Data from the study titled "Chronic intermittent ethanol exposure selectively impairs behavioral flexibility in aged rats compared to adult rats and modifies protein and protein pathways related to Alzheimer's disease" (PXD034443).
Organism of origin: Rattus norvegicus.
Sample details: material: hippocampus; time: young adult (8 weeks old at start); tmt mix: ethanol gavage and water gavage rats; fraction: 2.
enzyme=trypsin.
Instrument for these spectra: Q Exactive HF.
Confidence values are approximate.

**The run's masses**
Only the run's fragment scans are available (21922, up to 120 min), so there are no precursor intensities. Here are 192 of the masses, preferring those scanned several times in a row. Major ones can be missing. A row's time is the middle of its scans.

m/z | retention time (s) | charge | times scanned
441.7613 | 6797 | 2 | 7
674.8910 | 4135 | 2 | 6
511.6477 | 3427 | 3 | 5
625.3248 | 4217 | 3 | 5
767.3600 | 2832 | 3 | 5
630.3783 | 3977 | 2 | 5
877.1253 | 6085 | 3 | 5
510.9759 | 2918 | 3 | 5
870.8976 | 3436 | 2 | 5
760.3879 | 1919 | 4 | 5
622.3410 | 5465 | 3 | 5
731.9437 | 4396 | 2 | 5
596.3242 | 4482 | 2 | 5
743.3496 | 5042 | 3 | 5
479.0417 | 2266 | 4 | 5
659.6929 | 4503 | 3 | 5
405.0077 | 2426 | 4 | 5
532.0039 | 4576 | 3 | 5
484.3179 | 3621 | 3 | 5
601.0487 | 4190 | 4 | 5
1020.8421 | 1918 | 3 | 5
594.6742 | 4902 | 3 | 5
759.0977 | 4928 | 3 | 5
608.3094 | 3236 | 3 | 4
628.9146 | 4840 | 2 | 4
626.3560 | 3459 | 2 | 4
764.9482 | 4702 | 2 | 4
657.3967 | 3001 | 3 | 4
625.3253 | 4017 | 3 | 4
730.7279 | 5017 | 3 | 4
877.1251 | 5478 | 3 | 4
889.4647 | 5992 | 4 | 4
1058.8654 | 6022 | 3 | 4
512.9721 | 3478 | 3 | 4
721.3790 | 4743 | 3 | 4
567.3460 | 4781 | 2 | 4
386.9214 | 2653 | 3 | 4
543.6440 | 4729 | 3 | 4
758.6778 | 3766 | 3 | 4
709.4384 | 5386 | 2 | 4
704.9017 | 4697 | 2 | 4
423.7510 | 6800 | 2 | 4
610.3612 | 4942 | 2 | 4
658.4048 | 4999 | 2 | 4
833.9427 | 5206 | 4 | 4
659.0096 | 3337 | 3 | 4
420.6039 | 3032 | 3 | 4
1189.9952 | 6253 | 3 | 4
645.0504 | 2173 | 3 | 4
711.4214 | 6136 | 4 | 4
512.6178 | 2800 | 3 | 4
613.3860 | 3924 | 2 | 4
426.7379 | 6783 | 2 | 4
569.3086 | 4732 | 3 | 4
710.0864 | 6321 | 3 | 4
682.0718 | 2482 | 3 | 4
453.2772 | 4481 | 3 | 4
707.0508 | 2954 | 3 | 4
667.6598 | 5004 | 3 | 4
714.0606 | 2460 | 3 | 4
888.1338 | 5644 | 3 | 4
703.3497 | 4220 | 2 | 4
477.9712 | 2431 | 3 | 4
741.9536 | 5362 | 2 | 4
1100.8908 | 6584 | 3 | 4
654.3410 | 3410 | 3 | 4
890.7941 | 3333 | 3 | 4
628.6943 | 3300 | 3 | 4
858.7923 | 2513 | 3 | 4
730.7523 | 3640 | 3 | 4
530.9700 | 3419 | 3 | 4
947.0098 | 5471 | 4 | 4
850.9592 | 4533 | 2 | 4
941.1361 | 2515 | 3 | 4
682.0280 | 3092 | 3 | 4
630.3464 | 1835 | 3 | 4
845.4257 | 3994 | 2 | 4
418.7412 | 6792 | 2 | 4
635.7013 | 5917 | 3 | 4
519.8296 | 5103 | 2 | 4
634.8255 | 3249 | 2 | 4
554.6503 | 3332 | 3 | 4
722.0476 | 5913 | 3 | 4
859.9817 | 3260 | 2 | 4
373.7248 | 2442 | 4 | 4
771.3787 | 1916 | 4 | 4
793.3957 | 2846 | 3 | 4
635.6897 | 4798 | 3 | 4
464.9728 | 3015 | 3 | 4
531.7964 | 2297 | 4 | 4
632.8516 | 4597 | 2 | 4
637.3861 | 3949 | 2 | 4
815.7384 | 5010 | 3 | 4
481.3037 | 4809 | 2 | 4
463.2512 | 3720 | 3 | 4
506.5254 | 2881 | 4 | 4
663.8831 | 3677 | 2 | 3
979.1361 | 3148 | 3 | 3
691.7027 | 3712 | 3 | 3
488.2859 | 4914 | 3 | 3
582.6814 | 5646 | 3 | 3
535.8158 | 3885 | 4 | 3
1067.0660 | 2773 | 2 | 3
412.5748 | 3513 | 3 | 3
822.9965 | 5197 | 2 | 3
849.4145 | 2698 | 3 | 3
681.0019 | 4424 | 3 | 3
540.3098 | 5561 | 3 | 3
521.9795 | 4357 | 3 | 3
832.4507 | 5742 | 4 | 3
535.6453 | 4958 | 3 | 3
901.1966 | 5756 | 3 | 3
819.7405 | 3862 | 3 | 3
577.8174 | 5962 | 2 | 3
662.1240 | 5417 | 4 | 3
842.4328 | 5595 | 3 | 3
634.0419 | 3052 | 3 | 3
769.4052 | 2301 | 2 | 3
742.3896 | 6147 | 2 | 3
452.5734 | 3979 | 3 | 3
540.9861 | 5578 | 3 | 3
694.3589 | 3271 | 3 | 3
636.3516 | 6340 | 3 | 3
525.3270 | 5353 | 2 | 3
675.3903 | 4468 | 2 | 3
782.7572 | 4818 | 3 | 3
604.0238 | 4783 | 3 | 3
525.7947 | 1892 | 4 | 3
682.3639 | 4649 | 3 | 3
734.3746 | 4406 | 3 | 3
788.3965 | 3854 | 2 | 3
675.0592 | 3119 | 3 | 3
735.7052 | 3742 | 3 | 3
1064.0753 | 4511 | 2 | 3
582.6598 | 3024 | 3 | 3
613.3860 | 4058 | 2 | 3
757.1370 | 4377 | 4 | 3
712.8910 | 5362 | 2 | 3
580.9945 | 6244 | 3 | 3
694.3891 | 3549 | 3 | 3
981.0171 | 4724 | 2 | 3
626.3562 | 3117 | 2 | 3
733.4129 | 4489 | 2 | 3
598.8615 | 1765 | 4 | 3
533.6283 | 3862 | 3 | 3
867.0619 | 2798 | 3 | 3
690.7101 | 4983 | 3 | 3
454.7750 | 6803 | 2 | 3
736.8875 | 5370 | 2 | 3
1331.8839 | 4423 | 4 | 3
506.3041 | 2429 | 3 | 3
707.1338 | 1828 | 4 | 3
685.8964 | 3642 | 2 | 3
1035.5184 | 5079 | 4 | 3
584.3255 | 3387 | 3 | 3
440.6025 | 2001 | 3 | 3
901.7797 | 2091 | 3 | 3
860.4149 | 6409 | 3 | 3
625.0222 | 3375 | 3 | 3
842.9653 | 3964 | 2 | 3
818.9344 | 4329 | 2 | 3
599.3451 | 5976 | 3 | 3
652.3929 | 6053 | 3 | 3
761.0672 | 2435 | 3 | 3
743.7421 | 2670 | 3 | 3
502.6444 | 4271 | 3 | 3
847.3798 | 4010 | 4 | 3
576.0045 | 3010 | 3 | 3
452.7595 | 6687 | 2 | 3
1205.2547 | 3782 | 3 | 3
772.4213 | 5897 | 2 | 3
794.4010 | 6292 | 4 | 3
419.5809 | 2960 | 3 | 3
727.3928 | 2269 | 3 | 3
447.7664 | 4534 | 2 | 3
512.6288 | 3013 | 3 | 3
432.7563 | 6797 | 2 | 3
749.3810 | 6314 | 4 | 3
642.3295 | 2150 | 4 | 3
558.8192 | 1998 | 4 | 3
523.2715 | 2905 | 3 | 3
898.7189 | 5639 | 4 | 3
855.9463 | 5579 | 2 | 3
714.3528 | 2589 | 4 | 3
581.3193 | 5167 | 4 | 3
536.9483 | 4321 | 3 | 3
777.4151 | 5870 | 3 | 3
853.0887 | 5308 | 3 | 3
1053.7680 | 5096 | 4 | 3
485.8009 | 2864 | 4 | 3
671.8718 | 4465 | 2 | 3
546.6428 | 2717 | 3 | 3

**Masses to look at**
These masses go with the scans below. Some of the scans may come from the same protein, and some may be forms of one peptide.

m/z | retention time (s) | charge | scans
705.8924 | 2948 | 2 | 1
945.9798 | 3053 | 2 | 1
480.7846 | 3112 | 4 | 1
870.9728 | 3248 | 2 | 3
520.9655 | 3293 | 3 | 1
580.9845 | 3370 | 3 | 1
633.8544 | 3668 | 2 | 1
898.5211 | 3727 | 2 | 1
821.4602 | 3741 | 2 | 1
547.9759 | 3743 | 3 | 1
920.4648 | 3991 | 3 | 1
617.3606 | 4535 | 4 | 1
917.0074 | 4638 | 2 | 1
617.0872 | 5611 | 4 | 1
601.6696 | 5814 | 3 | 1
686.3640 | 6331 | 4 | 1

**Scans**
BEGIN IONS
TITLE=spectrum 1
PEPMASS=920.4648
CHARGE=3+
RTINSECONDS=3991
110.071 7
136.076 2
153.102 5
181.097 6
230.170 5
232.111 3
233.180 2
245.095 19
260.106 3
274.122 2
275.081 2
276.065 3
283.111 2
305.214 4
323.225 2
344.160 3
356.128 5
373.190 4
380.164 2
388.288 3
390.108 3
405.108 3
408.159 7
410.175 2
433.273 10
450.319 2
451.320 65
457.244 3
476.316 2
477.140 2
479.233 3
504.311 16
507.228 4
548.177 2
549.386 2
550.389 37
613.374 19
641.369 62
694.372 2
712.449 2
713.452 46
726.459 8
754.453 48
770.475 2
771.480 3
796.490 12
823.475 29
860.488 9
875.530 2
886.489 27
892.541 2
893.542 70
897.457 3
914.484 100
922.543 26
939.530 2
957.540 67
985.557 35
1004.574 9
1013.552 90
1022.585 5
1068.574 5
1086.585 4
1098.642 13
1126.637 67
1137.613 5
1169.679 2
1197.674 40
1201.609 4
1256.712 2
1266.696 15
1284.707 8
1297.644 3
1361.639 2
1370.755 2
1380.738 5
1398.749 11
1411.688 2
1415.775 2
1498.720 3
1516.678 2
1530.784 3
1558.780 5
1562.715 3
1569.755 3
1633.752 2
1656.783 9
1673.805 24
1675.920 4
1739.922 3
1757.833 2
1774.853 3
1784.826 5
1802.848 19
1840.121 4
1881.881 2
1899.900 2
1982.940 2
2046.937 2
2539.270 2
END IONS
Identified fragments: 451.320 (y1) | 550.389 (y2) | 713.452 (y3) | 860.488 (y4) | 957.540 (y5) | 1086.585 (y6) | 1201.609 (y7) | 1361.639 (y8) | 1562.715 (y10) | 1633.752 (y11) | 433.273 (b1) | 504.311 (b2) | 641.369 (b3) | 754.453 (b4) | 914.484 (b5) | 1013.552 (b6) | 1126.637 (b7) | 1197.674 (b8) | 1284.707 (b9) | 1398.749 (b10) | 1558.780 (b11) | 1673.805 (b12) | 1802.848 (b13) | 1899.900 (b14) | 2046.937 (b15) | 796.490 (y4-CH4SO) | 893.542 (y5-CH4SO) | 1022.585 (y6-CH4SO) | 1068.574 (y6-H2O) | 1137.613 (y7-CH4SO) | 1297.644 (y8-CH4SO) | 1411.688 (y9-CH4SO) | 1498.720 (y10-CH4SO) | 1569.755 (y11-CH4SO) | 897.457 (b5-NH3) | 1266.696 (b9-H2O) | 1380.738 (b10-H2O) | 1656.783 (b12-NH3) | 1784.826 (b13-H2O) | 1881.881 (b14-H2O) | 1982.940 (b15-CH4SO) | 476.316 (a2) | 613.374 (a3) | 726.459 (a4) | 886.489 (a5) | 985.557 (a6) | 1098.642 (a7) | 1169.679 (a8) | 1256.712 (a9) | 1370.755 (a10) | 1530.784 (a11) | 1774.853 (a13) | 232.111 (internal C(+57.02)V-CO) | 245.095 (internal PM(+15.99)) | 260.106 (internal C(+57.02)V) | 274.122 (internal LC(+57.02)) | 275.081 (internal NC(+57.02)) | 276.065 (internal C(+57.02)D) | 373.190 (internal LC(+57.02)V) | 390.108 (internal NC(+57.02)D) | 405.108 (internal C(+57.02)DE) | 408.159 (internal PM(+15.99)Y) | 410.175 (internal M(+15.99)YV) | 477.140 (internal SNC(+57.02)D) | 507.228 (internal PM(+15.99)YV) | 110.071 (Imm-H) | 136.076 (Imm-Y) | 305.214 (cleaved tag)
Peptide: (+304.21)-QAHLC(+57.02)VLASNC(+57.02)DEPM(+15.99)YVK(+304.21) - confident, 99%
Protein: Small ribosomal subunit protein eS12 (Rps12, P63324)

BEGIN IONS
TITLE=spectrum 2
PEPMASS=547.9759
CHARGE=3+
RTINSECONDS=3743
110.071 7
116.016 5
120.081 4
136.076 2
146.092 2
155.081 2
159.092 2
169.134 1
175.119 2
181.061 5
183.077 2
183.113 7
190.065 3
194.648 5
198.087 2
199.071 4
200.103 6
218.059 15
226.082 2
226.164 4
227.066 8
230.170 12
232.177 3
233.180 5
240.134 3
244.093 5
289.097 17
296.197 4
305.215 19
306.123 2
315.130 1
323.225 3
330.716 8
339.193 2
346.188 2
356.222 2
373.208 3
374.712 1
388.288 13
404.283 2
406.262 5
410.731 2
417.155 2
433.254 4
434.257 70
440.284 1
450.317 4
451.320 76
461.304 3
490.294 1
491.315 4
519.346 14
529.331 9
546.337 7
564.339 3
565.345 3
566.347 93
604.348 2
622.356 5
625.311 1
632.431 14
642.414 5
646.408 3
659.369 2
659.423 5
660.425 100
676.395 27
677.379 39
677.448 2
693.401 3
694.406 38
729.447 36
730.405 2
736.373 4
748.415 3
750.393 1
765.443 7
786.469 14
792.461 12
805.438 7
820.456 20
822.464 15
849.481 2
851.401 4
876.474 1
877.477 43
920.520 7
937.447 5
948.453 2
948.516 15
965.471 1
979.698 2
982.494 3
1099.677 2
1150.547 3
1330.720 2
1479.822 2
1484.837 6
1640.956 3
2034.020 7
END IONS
Identified fragments: 451.320 (y1) | 226.164 (y1 2+) | 566.347 (y2) | 694.406 (y3) | 765.443 (y4) | 822.464 (y5) | 982.494 (y6) | 434.257 (b1) | 660.425 (b3) | 820.456 (b4) | 877.477 (b5) | 948.516 (b6) | 676.395 (y3-H2O) | 677.379 (y3-NH3) | 339.193 (y3-NH3 2+) | 748.415 (y4-NH3) | 374.712 (y4-NH3 2+) | 805.438 (y5-NH3) | 965.471 (y6-NH3) | 529.331 (b2-H2O) | 642.414 (b3-H2O) | 406.262 (a1) | 519.346 (a2) | 632.431 (a3) | 792.461 (a4) | 849.481 (a5) | 920.520 (a6) | 190.065 (internal C(+57.02)G-CO) | 200.103 (internal AQ) | 218.059 (internal C(+57.02)G) | 244.093 (internal QD) | 289.097 (internal C(+57.02)GA) | 315.130 (internal AQD) | 417.155 (internal C(+57.02)GAQ) | 305.215 (cleaved tag)
Peptide: (+304.21)-ELLC(+57.02)GAQDK(+304.21) - confident, 99%
Protein: Calcium binding protein 39-like (Cab39l, F7FIZ4)

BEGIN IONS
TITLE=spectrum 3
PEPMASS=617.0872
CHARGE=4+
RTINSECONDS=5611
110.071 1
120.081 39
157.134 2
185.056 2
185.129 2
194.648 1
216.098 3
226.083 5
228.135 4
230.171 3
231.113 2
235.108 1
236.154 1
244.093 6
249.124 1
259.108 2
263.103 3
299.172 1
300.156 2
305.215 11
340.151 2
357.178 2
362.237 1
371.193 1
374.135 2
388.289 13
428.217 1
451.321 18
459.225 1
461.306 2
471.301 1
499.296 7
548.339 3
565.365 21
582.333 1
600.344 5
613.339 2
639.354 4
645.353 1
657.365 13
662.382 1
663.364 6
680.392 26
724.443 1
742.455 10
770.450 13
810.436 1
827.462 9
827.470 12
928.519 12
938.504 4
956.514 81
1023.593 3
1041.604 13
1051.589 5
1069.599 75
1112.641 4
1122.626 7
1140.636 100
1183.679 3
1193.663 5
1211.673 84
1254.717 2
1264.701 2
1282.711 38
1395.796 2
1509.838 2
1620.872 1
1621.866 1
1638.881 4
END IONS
Identified fragments: 451.321 (y1) | 565.365 (y2) | 680.392 (y3) | 827.462 (y4) | 362.237 (b1) | 499.296 (b2) | 600.344 (b3) | 657.365 (b4) | 770.450 (b5) | 827.470 (b6) | 956.514 (b7) | 1069.599 (b8) | 1140.636 (b9) | 1211.673 (b10) | 1282.711 (b11) | 1395.796 (b12) | 1509.838 (b13) | 1638.881 (b14) | 548.339 (y2-NH3) | 662.382 (y3-H2O) | 810.436 (y4-NH3) | 582.333 (b3-H2O) | 639.354 (b4-H2O) | 938.504 (b7-H2O) | 1051.589 (b8-H2O) | 1122.626 (b9-H2O) | 1193.663 (b10-H2O) | 1264.701 (b11-H2O) | 1620.872 (b14-H2O) | 1621.866 (b14-NH3) | 471.301 (a2) | 742.455 (a5) | 928.519 (a7) | 1041.604 (a8) | 1112.641 (a9) | 1183.679 (a10) | 1254.717 (a11) | 157.134 (internal LA-CO) | 185.129 (internal LA) | 216.098 (internal NE-CO) | 226.083 (internal NE-H2O) | 228.135 (internal LN) | 235.108 (internal FD-CO) | 244.093 (internal NE) | 263.103 (internal FD) | 299.172 (internal ALN) | 300.156 (internal IGE) | 357.178 (internal LNE) | 371.193 (internal GELA) | 428.217 (internal ALNE) | 110.071 (Imm-H) | 120.081 (Imm-F) | 305.215 (cleaved tag)
Peptide: (+304.21)-GHTGIGELAAALNEFDNK(+304.21) - confident, 99%
Protein: Catenin alpha-2 (Ctnna2, A0ABK0LFY4)

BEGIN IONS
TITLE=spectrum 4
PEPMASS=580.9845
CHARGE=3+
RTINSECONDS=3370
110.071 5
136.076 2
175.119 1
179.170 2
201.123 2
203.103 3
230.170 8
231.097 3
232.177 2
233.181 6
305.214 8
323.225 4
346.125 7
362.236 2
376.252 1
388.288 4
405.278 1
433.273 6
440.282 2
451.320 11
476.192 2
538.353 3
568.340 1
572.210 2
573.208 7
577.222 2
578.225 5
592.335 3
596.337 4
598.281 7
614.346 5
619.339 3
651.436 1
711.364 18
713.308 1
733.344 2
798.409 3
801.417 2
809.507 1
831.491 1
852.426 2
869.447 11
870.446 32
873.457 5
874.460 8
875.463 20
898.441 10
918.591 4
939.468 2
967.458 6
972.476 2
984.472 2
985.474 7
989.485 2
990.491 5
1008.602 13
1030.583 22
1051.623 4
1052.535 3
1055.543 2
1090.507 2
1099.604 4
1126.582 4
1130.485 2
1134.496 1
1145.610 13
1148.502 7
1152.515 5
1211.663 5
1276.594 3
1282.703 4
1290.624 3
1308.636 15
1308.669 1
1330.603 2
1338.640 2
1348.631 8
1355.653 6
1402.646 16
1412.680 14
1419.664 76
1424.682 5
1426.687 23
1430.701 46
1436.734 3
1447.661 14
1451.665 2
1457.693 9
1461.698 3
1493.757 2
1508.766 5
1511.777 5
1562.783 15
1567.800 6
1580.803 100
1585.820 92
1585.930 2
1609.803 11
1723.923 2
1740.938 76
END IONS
Identified fragments: 451.320 (y1) | 538.353 (y2) | 651.436 (y3) | 809.507 (y5) | 1008.602 (y7) | 1145.610 (y8) | 1308.669 (y9) | 362.236 (b1) | 433.273 (b2) | 596.337 (b3) | 733.344 (b4) | 1090.507 (b8) | 1290.624 (b10) | 405.278 (a2) | 568.340 (a3) | 1740.938 (precursor) | 136.076 (Imm-Y) | 305.214 (cleaved tag)
Peptide: (+304.21)-GAYDAQGTLSK(+304.21) and a sodium ion in place of a proton (+21.982 Da), position not fixed by the fragments - possible, 40%
Protein: Myelin basic protein (Mbp, P02688), if the peptide is right

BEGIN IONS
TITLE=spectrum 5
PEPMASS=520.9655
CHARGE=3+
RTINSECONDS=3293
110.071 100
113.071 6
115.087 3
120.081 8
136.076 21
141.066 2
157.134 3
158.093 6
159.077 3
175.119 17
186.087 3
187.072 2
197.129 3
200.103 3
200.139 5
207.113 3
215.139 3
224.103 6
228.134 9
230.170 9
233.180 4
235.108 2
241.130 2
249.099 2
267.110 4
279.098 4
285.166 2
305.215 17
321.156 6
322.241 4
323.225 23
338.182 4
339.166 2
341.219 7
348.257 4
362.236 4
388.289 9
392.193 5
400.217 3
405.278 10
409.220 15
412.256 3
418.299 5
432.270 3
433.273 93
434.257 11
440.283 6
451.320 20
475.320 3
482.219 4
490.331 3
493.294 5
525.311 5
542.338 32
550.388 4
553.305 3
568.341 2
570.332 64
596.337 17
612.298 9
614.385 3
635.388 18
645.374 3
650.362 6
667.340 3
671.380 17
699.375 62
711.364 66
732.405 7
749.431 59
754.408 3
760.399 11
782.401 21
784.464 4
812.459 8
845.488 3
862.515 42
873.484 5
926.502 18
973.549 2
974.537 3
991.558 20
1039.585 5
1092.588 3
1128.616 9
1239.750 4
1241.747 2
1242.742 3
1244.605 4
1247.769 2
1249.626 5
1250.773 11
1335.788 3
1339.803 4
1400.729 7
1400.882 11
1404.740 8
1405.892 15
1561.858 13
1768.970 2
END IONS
Identified fragments: 175.119 (y1) | 338.182 (y2) | 409.220 (y3) | 635.388 (y5) | 749.431 (y6) | 862.515 (y7) | 991.558 (y8) | 1128.616 (y9) | 433.273 (b1) | 570.332 (b2) | 699.375 (b3) | 812.459 (b4) | 926.502 (b5) | 1039.585 (b6) | 158.093 (y1-NH3) | 321.156 (y2-NH3) | 392.193 (y3-NH3) | 732.405 (y6-NH3) | 845.488 (y7-NH3) | 973.549 (y8-H2O) | 974.537 (y8-NH3) | 553.305 (b2-NH3) | 405.278 (a1) | 542.338 (a2) | 671.380 (a3) | 784.464 (a4) | 200.139 (internal IN-CO) | 207.113 (internal AY-CO) | 228.134 (internal IN) | 235.108 (internal AY) | 249.099 (internal HE-H2O) | 267.110 (internal HE) | 341.219 (internal INL) | 412.256 (internal NLIA) | 110.071 (Imm-H) | 136.076 (Imm-Y) | 305.215 (cleaved tag)
Peptide: (+304.21)-QHEINLIAYR - confident, 99%
Protein: WW domain binding protein 1-like (Wbp1l, P0C1G7)

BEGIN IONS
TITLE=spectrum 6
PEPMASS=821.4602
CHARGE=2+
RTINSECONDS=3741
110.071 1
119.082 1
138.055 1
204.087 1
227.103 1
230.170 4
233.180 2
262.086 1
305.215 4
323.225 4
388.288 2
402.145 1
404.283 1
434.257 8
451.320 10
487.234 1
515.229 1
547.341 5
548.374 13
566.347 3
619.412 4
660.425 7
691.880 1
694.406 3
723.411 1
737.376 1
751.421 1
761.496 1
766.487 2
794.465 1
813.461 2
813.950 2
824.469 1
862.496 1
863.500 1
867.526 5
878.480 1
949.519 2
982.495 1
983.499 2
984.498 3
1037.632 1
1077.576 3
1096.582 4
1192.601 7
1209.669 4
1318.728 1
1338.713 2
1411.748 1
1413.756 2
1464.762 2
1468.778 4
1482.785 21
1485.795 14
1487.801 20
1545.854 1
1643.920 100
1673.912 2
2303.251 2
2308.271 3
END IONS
Same neutral mass as scan 2, in a different charge state and at about the same time. The peaks in common include that scan's b1, b3, y1, y2, y3 and y6.
Identified fragments: 451.320 (y1) | 566.347 (y2) | 694.406 (y3) | 982.495 (y6) | 434.257 (b1) | 547.341 (b2) | 660.425 (b3) | 1077.576 (y7-H2O) | 305.215 (cleaved tag)
Peptide: (+304.21)-ELLC(+57.02)GAQDK(+304.21) - probable, 90%
Protein: Calcium binding protein 39-like (Cab39l, F7FIZ4)

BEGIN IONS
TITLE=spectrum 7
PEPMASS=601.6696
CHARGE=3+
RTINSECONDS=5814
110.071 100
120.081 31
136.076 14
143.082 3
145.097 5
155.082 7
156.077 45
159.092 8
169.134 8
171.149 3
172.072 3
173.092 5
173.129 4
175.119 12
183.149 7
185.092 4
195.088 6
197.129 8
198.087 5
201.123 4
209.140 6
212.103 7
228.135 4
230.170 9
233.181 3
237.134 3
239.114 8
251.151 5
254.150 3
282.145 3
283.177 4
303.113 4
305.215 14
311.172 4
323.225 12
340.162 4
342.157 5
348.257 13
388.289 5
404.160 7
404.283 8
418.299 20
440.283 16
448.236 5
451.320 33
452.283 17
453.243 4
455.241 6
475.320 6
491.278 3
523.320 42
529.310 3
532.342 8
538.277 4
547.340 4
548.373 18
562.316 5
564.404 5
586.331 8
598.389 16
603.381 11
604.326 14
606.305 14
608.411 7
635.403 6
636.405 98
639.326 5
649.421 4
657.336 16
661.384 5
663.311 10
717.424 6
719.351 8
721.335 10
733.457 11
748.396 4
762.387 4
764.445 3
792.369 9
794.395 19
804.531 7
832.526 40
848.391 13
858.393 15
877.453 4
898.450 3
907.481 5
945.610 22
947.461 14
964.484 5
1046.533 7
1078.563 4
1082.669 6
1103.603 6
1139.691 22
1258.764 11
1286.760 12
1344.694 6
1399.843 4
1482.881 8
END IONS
Identified fragments: 156.077 (y1) | 303.113 (y2) | 404.160 (y3) | 721.335 (y6) | 858.393 (y7) | 452.283 (b1) | 523.320 (b2) | 636.405 (b3) | 733.457 (b4) | 832.526 (b5) | 945.610 (b6) | 1082.669 (b7) | 1139.691 (b8) | 1286.760 (b9) | 1399.843 (b10) | 239.114 (y2-CH4SO) | 340.162 (y3-CH4SO) | 453.243 (y4-CH4SO) | 657.336 (y6-CH4SO) | 794.395 (y7-CH4SO) | 907.481 (y8-CH4SO) | 1103.603 (y10-CH4SO) | 1482.881 (b11-H2O) | 608.411 (a3) | 804.531 (a5) | 1258.764 (a9) | 169.134 (internal PV-CO) | 195.088 (internal HG) | 197.129 (internal PV) | 251.151 (internal LH) | 342.157 (internal HGF) | 455.241 (internal LHGF) | 110.071 (Imm-H) | 120.081 (Imm-F) | 305.215 (cleaved tag)
Peptide: (+304.21)-FALPVLHGFITM(+15.99)H - confident, 99%
Protein: Phosphatidylinositol-3-phosphatase SAC1 (Sacm1l, Q9ES21)

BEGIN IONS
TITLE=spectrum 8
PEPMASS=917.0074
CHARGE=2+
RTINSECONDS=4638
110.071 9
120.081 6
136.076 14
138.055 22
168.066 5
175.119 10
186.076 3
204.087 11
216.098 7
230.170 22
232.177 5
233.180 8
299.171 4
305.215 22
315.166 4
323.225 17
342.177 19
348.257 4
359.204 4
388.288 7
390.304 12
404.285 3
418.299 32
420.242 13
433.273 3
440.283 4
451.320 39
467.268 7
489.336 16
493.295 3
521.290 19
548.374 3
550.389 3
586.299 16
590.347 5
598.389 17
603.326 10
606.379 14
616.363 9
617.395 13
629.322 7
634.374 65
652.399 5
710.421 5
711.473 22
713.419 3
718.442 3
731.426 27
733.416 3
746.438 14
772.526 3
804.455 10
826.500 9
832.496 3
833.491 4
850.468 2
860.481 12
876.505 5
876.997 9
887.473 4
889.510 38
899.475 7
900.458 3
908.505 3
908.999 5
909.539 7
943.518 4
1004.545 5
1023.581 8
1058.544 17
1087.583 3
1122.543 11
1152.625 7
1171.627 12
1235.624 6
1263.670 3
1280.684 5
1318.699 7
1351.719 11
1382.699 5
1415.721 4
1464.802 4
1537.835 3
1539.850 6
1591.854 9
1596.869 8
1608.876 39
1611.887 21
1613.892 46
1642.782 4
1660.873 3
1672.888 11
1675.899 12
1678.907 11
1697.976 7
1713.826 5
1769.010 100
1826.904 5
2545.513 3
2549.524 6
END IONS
Identified fragments: 451.320 (y1) | 598.389 (y2) | 711.473 (y3) | 826.500 (y4) | 1087.583 (y6) | 1415.721 (y9) | 418.299 (b1) | 489.336 (b2) | 617.395 (b3) | 746.438 (b4) | 860.481 (b5) | 1122.543 (b7) | 1235.624 (b8) | 1382.699 (b9) | 909.539 (y5-CH4SO) | 1023.581 (y6-CH4SO) | 1152.625 (y7-CH4SO) | 1280.684 (y8-CH4SO) | 1351.719 (y9-CH4SO) | 943.518 (b6-CH4SO) | 1058.544 (b7-CH4SO) | 1171.627 (b8-CH4SO) | 1318.699 (b9-CH4SO) | 390.304 (a1) | 718.442 (a4) | 120.081 (Imm-F) | 305.215 (cleaved tag)
Peptide: (+304.21)-LAQENM(+15.99)DLFK(+304.21) - confident, 99%
Protein: a variant or close relative of Catenin alpha-2 (Ctnna2, A0ABK0LFY4)

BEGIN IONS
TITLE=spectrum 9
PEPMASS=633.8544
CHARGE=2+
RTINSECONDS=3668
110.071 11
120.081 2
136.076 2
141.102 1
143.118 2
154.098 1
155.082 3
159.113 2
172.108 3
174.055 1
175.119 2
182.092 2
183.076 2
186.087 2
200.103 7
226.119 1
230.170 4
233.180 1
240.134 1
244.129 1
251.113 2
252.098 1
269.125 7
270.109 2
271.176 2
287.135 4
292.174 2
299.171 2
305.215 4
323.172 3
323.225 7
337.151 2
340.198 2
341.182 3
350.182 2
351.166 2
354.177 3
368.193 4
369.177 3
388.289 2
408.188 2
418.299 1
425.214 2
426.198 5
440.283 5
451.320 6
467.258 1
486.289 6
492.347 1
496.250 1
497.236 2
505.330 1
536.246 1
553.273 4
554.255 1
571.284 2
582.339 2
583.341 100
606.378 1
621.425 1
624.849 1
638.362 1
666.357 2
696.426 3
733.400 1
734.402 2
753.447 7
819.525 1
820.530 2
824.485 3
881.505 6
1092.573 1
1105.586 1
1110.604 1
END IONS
Identified fragments: 175.119 (y1) | 200.103 (b3) | 287.135 (b4) | 182.092 (b3-H2O) | 269.125 (b4-H2O) | 172.108 (a3) | 624.849 (precursor-H2O 2+) | 305.215 (cleaved tag)
Peptide: GAASRC(+57.02)GK(+304.21)R - possible, 60%
Protein: Phosphoinositide phospholipase C (Plch2, A0A8I6GLE1), if the peptide is right

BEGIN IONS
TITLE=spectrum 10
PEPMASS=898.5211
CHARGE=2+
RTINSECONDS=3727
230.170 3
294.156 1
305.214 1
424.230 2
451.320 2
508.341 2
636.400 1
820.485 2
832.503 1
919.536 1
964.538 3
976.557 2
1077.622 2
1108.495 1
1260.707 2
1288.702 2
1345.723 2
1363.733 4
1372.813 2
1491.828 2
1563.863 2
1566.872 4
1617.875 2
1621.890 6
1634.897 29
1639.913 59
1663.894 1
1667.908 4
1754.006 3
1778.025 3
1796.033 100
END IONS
Identified fragments: 451.320 (y1) | 508.341 (y2) | 636.400 (y3) | 820.485 (y5) | 976.557 (b9) | 1288.702 (b12) | 1345.723 (b13) | 1260.707 (a12) | 1796.033 (precursor) | 305.214 (cleaved tag)
Peptide: NIVTPRTPPPSQGK(+304.21) - probable, 85%
Protein: Myelin basic protein (Mbp, P02688)

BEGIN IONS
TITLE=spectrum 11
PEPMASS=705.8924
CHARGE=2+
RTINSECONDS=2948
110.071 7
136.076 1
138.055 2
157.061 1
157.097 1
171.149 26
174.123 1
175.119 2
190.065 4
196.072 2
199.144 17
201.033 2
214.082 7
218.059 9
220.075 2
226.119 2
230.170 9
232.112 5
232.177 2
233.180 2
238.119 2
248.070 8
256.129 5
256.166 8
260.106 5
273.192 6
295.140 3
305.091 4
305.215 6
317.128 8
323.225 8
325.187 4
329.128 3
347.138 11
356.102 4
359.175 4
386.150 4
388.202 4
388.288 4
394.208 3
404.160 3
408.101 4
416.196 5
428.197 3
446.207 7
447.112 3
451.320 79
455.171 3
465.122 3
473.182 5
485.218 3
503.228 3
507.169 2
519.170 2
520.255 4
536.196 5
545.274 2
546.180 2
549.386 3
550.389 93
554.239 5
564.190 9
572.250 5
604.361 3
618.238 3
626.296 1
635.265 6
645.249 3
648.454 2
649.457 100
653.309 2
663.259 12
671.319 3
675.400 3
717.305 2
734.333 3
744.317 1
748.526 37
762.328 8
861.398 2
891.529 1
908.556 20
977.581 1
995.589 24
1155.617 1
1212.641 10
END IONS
Identified fragments: 451.320 (y1) | 550.389 (y2) | 649.457 (y3) | 748.526 (y4) | 908.556 (y5) | 995.589 (y6) | 1155.617 (y7) | 1212.641 (y8) | 199.144 (b2) | 256.166 (b3) | 416.196 (b4) | 503.228 (b5) | 663.259 (b6) | 762.328 (b7) | 861.398 (b8) | 891.529 (y5-NH3) | 977.581 (y6-H2O) | 485.218 (b5-H2O) | 645.249 (b6-H2O) | 744.317 (b7-H2O) | 171.149 (a2) | 388.202 (a4) | 635.265 (a6) | 734.333 (a7) | 157.097 (internal VG) | 190.065 (internal GC(+57.02)-CO) | 218.059 (internal GC(+57.02)) | 220.075 (internal C(+57.02)S-CO) | 232.112 (internal C(+57.02)V-CO) | 248.070 (internal C(+57.02)S) | 260.106 (internal C(+57.02)V) | 305.091 (internal GC(+57.02)S) | 317.128 (internal VGC(+57.02)) | 329.128 (internal SC(+57.02)V-H2O) | 347.138 (internal SC(+57.02)V) | 359.175 (internal C(+57.02)VV) | 404.160 (internal VGC(+57.02)S) | 408.101 (internal C(+57.02)SC(+57.02)) | 446.207 (internal SC(+57.02)VV) | 465.122 (internal GC(+57.02)SC(+57.02)) | 507.169 (internal C(+57.02)SC(+57.02)V) | 305.215 (cleaved tag)
Peptide: VVGC(+57.02)SC(+57.02)VVVK(+304.21) - confident, 99%
Protein: Small ribosomal subunit protein eS12 (Rps12, P63324)

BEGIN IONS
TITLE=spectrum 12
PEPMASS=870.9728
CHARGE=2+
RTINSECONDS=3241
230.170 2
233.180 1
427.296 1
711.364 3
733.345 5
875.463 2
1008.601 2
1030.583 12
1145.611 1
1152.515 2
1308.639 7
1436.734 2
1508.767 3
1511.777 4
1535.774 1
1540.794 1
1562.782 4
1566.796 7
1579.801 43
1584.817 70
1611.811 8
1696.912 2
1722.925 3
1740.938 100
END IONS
Identified fragments: 1008.601 (y7) | 1145.611 (y8) | 733.345 (b4) | 1740.938 (precursor)
Peptide: (+304.21)-GAYDAQGTLSK(+304.21) plus a sodium ion in place of a proton (+21.982 Da), site not determined - possible, 40%
Protein: Myelin basic protein (Mbp, P02688), if the peptide is right

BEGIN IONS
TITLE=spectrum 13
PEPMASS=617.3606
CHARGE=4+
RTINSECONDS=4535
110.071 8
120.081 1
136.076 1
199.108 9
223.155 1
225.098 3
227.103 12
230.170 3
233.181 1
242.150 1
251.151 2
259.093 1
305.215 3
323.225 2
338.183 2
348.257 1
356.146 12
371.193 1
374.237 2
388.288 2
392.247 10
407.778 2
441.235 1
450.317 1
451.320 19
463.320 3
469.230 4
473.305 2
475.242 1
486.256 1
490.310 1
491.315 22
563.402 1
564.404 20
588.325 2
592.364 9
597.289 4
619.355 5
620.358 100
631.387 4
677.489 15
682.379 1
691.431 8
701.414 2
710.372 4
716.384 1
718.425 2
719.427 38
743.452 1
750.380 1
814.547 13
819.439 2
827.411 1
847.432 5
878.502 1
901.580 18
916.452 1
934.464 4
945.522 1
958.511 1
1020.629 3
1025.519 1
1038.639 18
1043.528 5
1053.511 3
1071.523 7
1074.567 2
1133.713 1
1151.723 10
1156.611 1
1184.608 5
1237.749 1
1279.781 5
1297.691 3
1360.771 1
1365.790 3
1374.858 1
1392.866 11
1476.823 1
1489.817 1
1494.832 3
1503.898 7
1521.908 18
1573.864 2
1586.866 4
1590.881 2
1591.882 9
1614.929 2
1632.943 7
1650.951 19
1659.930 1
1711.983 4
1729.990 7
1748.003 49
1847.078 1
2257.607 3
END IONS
Identified fragments: 451.320 (y1) | 564.404 (y2) | 677.489 (y3) | 814.547 (y4) | 407.778 (y4 2+) | 901.580 (y5) | 1038.639 (y6) | 1151.723 (y7) | 1279.781 (y8) | 1392.866 (y9) | 1521.908 (y10) | 1650.951 (y11) | 1748.003 (y12) | 1847.078 (y13) | 392.247 (b1) | 491.315 (b2) | 620.358 (b3) | 719.427 (b4) | 945.522 (b6) | 1074.567 (b7) | 1020.629 (y6-H2O) | 1133.713 (y7-H2O) | 631.387 (y8-H2O 2+) | 1374.858 (y9-H2O) | 1503.898 (y10-H2O) | 1632.943 (y11-H2O) | 1729.990 (y12-H2O) | 473.305 (b2-H2O) | 701.414 (b4-H2O) | 1297.691 (b9-H2O) | 463.320 (a2) | 592.364 (a3) | 691.431 (a4) | 199.108 (internal PE-CO) | 223.155 (internal LH-CO) | 225.098 (internal HS) | 227.103 (internal PE) | 242.150 (internal LQ) | 251.151 (internal LH) | 259.093 (internal EE) | 338.183 (internal LHS) | 356.146 (internal PEE) | 371.193 (internal ELQ) | 469.230 (internal PEEL) | 475.242 (internal LHSH) | 597.289 (internal PEELQ) | 710.372 (internal PEELQL) | 110.071 (Imm-H) | 305.215 (cleaved tag)
Peptide: (+304.21)-SVEVPEELQLHSHLLK(+304.21) - confident, 99%
Protein: 2-oxoadipate dehydrogenase complex component E1 (Dhtkd1, Q4KLP0)

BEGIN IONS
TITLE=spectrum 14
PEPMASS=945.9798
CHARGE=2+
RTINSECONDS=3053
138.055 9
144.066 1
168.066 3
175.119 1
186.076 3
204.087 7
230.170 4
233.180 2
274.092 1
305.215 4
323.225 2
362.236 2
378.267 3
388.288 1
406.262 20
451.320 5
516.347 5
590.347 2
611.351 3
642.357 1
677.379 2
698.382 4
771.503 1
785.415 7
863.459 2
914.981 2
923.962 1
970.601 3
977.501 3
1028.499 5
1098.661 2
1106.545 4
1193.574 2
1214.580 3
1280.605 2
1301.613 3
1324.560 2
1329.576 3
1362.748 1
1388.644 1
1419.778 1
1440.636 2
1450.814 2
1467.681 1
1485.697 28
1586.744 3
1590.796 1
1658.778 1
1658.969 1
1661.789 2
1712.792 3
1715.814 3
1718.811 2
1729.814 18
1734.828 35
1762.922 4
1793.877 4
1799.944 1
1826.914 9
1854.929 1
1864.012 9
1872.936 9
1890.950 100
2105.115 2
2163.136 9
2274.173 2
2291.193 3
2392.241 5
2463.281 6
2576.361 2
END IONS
Identified fragments: 451.320 (y1) | 611.351 (y2) | 698.382 (y3) | 785.415 (y4) | 1028.499 (y6) | 1214.580 (y7) | 1301.613 (y8) | 1388.644 (y9) | 1485.697 (y10) | 406.262 (b1) | 590.347 (b3) | 677.379 (b4) | 863.459 (b5) | 977.501 (b6) | 1106.545 (b7) | 1193.574 (b8) | 1280.605 (b9) | 1440.636 (b10) | 1467.681 (y10-H2O) | 378.267 (a1) | 1890.950 (precursor) | 305.215 (cleaved tag)
Peptide: (+304.21)-TPSSWNESSC(+57.02)K(+304.21) - confident, 99%
Protein: Trinucleotide repeat containing adaptor 6B (Tnrc6b, A0A0G2K6R0)

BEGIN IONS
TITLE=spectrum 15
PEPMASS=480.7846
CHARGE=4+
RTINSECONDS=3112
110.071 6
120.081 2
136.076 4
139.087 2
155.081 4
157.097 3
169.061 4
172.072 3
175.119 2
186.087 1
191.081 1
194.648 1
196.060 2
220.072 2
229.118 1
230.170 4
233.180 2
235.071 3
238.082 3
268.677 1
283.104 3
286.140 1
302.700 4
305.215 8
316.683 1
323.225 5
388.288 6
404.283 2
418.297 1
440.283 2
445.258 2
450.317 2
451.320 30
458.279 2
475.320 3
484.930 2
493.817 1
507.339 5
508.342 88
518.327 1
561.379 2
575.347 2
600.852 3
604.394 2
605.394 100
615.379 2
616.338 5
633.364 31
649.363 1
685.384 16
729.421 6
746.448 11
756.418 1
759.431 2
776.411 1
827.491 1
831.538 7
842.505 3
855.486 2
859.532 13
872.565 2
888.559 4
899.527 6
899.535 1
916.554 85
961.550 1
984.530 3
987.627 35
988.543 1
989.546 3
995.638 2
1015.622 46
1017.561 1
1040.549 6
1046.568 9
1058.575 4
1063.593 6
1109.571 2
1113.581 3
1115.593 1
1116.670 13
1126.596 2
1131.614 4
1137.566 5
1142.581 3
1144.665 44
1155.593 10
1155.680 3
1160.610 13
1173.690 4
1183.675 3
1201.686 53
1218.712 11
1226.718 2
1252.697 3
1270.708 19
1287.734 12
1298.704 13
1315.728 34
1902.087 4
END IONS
Identified fragments: 451.320 (y1) | 508.342 (y2) | 605.394 (y3) | 633.364 (b3) | 746.448 (b4) | 859.532 (b5) | 916.554 (b6) | 1015.622 (b7) | 1144.665 (b8) | 1201.686 (b9) | 1315.728 (b10) | 759.431 (y5-NH3) | 616.338 (b3-NH3) | 729.421 (b4-NH3) | 842.505 (b5-NH3) | 899.527 (b6-NH3) | 1183.675 (b9-H2O) | 1298.704 (b10-NH3) | 649.363 (b10-H2O 2+) | 831.538 (a5) | 888.559 (a6) | 987.627 (a7) | 1116.670 (a8) | 1173.690 (a9) | 1287.734 (a10) | 155.081 (internal PG) | 157.097 (internal GV) | 172.072 (internal GN) | 229.118 (internal DI) | 286.140 (internal GDI) | 305.215 (cleaved tag)
Peptide: (+304.21)-RGDIIGVEGNPGK(+304.21) - confident, 99%
Protein: Lysine--tRNA ligase (Kars1, Q5XIM7)

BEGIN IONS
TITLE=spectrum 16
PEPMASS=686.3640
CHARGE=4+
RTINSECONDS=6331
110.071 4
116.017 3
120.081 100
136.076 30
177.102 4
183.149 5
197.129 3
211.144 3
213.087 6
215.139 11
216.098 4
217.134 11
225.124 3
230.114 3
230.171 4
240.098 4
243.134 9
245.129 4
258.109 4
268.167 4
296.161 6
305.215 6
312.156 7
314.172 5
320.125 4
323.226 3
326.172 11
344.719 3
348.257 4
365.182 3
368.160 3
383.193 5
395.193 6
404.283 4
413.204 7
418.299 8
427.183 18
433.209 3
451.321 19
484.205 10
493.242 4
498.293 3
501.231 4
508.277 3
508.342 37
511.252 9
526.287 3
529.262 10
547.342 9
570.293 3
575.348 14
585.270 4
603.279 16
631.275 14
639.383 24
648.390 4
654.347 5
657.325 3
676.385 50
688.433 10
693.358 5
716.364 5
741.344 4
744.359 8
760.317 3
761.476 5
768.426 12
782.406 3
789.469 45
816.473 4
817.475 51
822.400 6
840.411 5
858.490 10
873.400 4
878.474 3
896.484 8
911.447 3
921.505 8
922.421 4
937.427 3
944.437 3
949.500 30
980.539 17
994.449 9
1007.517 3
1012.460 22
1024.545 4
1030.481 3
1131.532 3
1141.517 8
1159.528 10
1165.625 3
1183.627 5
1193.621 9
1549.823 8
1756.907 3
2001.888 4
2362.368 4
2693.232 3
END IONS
Identified fragments: 451.321 (y1) | 508.342 (y2) | 639.383 (y3) | 768.426 (y4) | 896.484 (y5) | 1024.545 (y6) | 1549.823 (y11) | 418.299 (b1) | 547.342 (b2) | 676.385 (b3) | 789.469 (b4) | 949.500 (b5) | 1193.621 (b7) | 878.474 (y5-H2O) | 1007.517 (y6-NH3) | 648.390 (a3) | 761.476 (a4) | 921.505 (a5) | 1165.625 (a7) | 183.149 (internal PL-CO) | 211.144 (internal PL) | 215.139 (internal EL-CO) | 217.134 (internal PF-CO) | 225.124 (internal EL-H2O) | 230.114 (internal QE-CO) | 240.098 (internal QE-H2O) | 243.134 (internal EL) | 245.129 (internal PF) | 258.109 (internal QE) | 326.172 (internal PLD) | 413.204 (internal PLDS) | 526.287 (internal PLDSL) | 570.293 (internal PFPLD) | 654.347 (internal PLDSLQ) | 657.325 (internal PFPLDS) | 120.081 (Imm-F) | 305.215 (cleaved tag)
Peptide: (+304.21)-LEELC(+57.02)PFPLDSLQQEMGK(+304.21) - confident, 99%
Protein: 2-oxoadipate dehydrogenase complex component E1 (Dhtkd1, Q4KLP0)

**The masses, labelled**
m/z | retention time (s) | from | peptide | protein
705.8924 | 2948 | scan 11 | VVGC(+57.02)SC(+57.02)VVVK(+304.21) | Rps12
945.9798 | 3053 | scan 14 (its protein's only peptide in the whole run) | (+304.21)-TPSSWNESSC(+57.02)K(+304.21) | Tnrc6b (rests on one peptide)
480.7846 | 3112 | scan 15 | (+304.21)-RGDIIGVEGNPGK(+304.21) | Kars1
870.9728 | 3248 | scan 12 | (+304.21)-GAYDAQGTLSK(+304.21), carrying a sodium ion in place of a proton (+21.982 Da) at an undetermined site (only a guess) | Mbp, if the peptide is right
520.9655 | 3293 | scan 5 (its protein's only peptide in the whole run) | (+304.21)-QHEINLIAYR | Wbp1l (rests on one peptide)
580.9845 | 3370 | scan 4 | (+304.21)-GAYDAQGTLSK(+304.21) with a sodium ion in place of a proton (+21.982 Da) (unlocalised) (only a guess) | Mbp, if the peptide is right
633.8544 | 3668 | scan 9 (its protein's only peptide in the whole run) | GAASRC(+57.02)GK(+304.21)R (uncertain) | Plch2, if the peptide is right (rests on one peptide)
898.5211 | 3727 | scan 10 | NIVTPRTPPPSQGK(+304.21) | Mbp
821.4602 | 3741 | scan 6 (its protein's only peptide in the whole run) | (+304.21)-ELLC(+57.02)GAQDK(+304.21) | Cab39l (rests on one peptide)
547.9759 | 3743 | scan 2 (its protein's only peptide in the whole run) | (+304.21)-ELLC(+57.02)GAQDK(+304.21) | Cab39l (rests on one peptide)
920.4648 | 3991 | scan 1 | (+304.21)-QAHLC(+57.02)VLASNC(+57.02)DEPM(+15.99)YVK(+304.21) | Rps12
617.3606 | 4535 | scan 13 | (+304.21)-SVEVPEELQLHSHLLK(+304.21) | Dhtkd1
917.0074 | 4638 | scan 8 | (+304.21)-LAQENM(+15.99)DLFK(+304.21) | a variant or close relative of Ctnna2
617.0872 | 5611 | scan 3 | (+304.21)-GHTGIGELAAALNEFDNK(+304.21) | Ctnna2
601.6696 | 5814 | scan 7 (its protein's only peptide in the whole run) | (+304.21)-FALPVLHGFITM(+15.99)H | Sacm1l (rests on one peptide)
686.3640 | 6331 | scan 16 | (+304.21)-LEELC(+57.02)PFPLDSLQQEMGK(+304.21) | Dhtkd1

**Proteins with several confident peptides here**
- Scans 1 and 11: 2 peptides of Small ribosomal subunit protein eS12 (Rps12, P63324). These scans cover residues 46-63 and 103-112 of its 132 residues.
- Scans 3 and 8: 2 peptides of Catenin alpha-2 (Ctnna2, A0ABK0LFY4) or of its close relatives.
- Scans 13 and 16: 2 peptides of 2-oxoadipate dehydrogenase complex component E1 (Dhtkd1, Q4KLP0). These scans cover residues 538-553 and 835-852 of its 920 residues.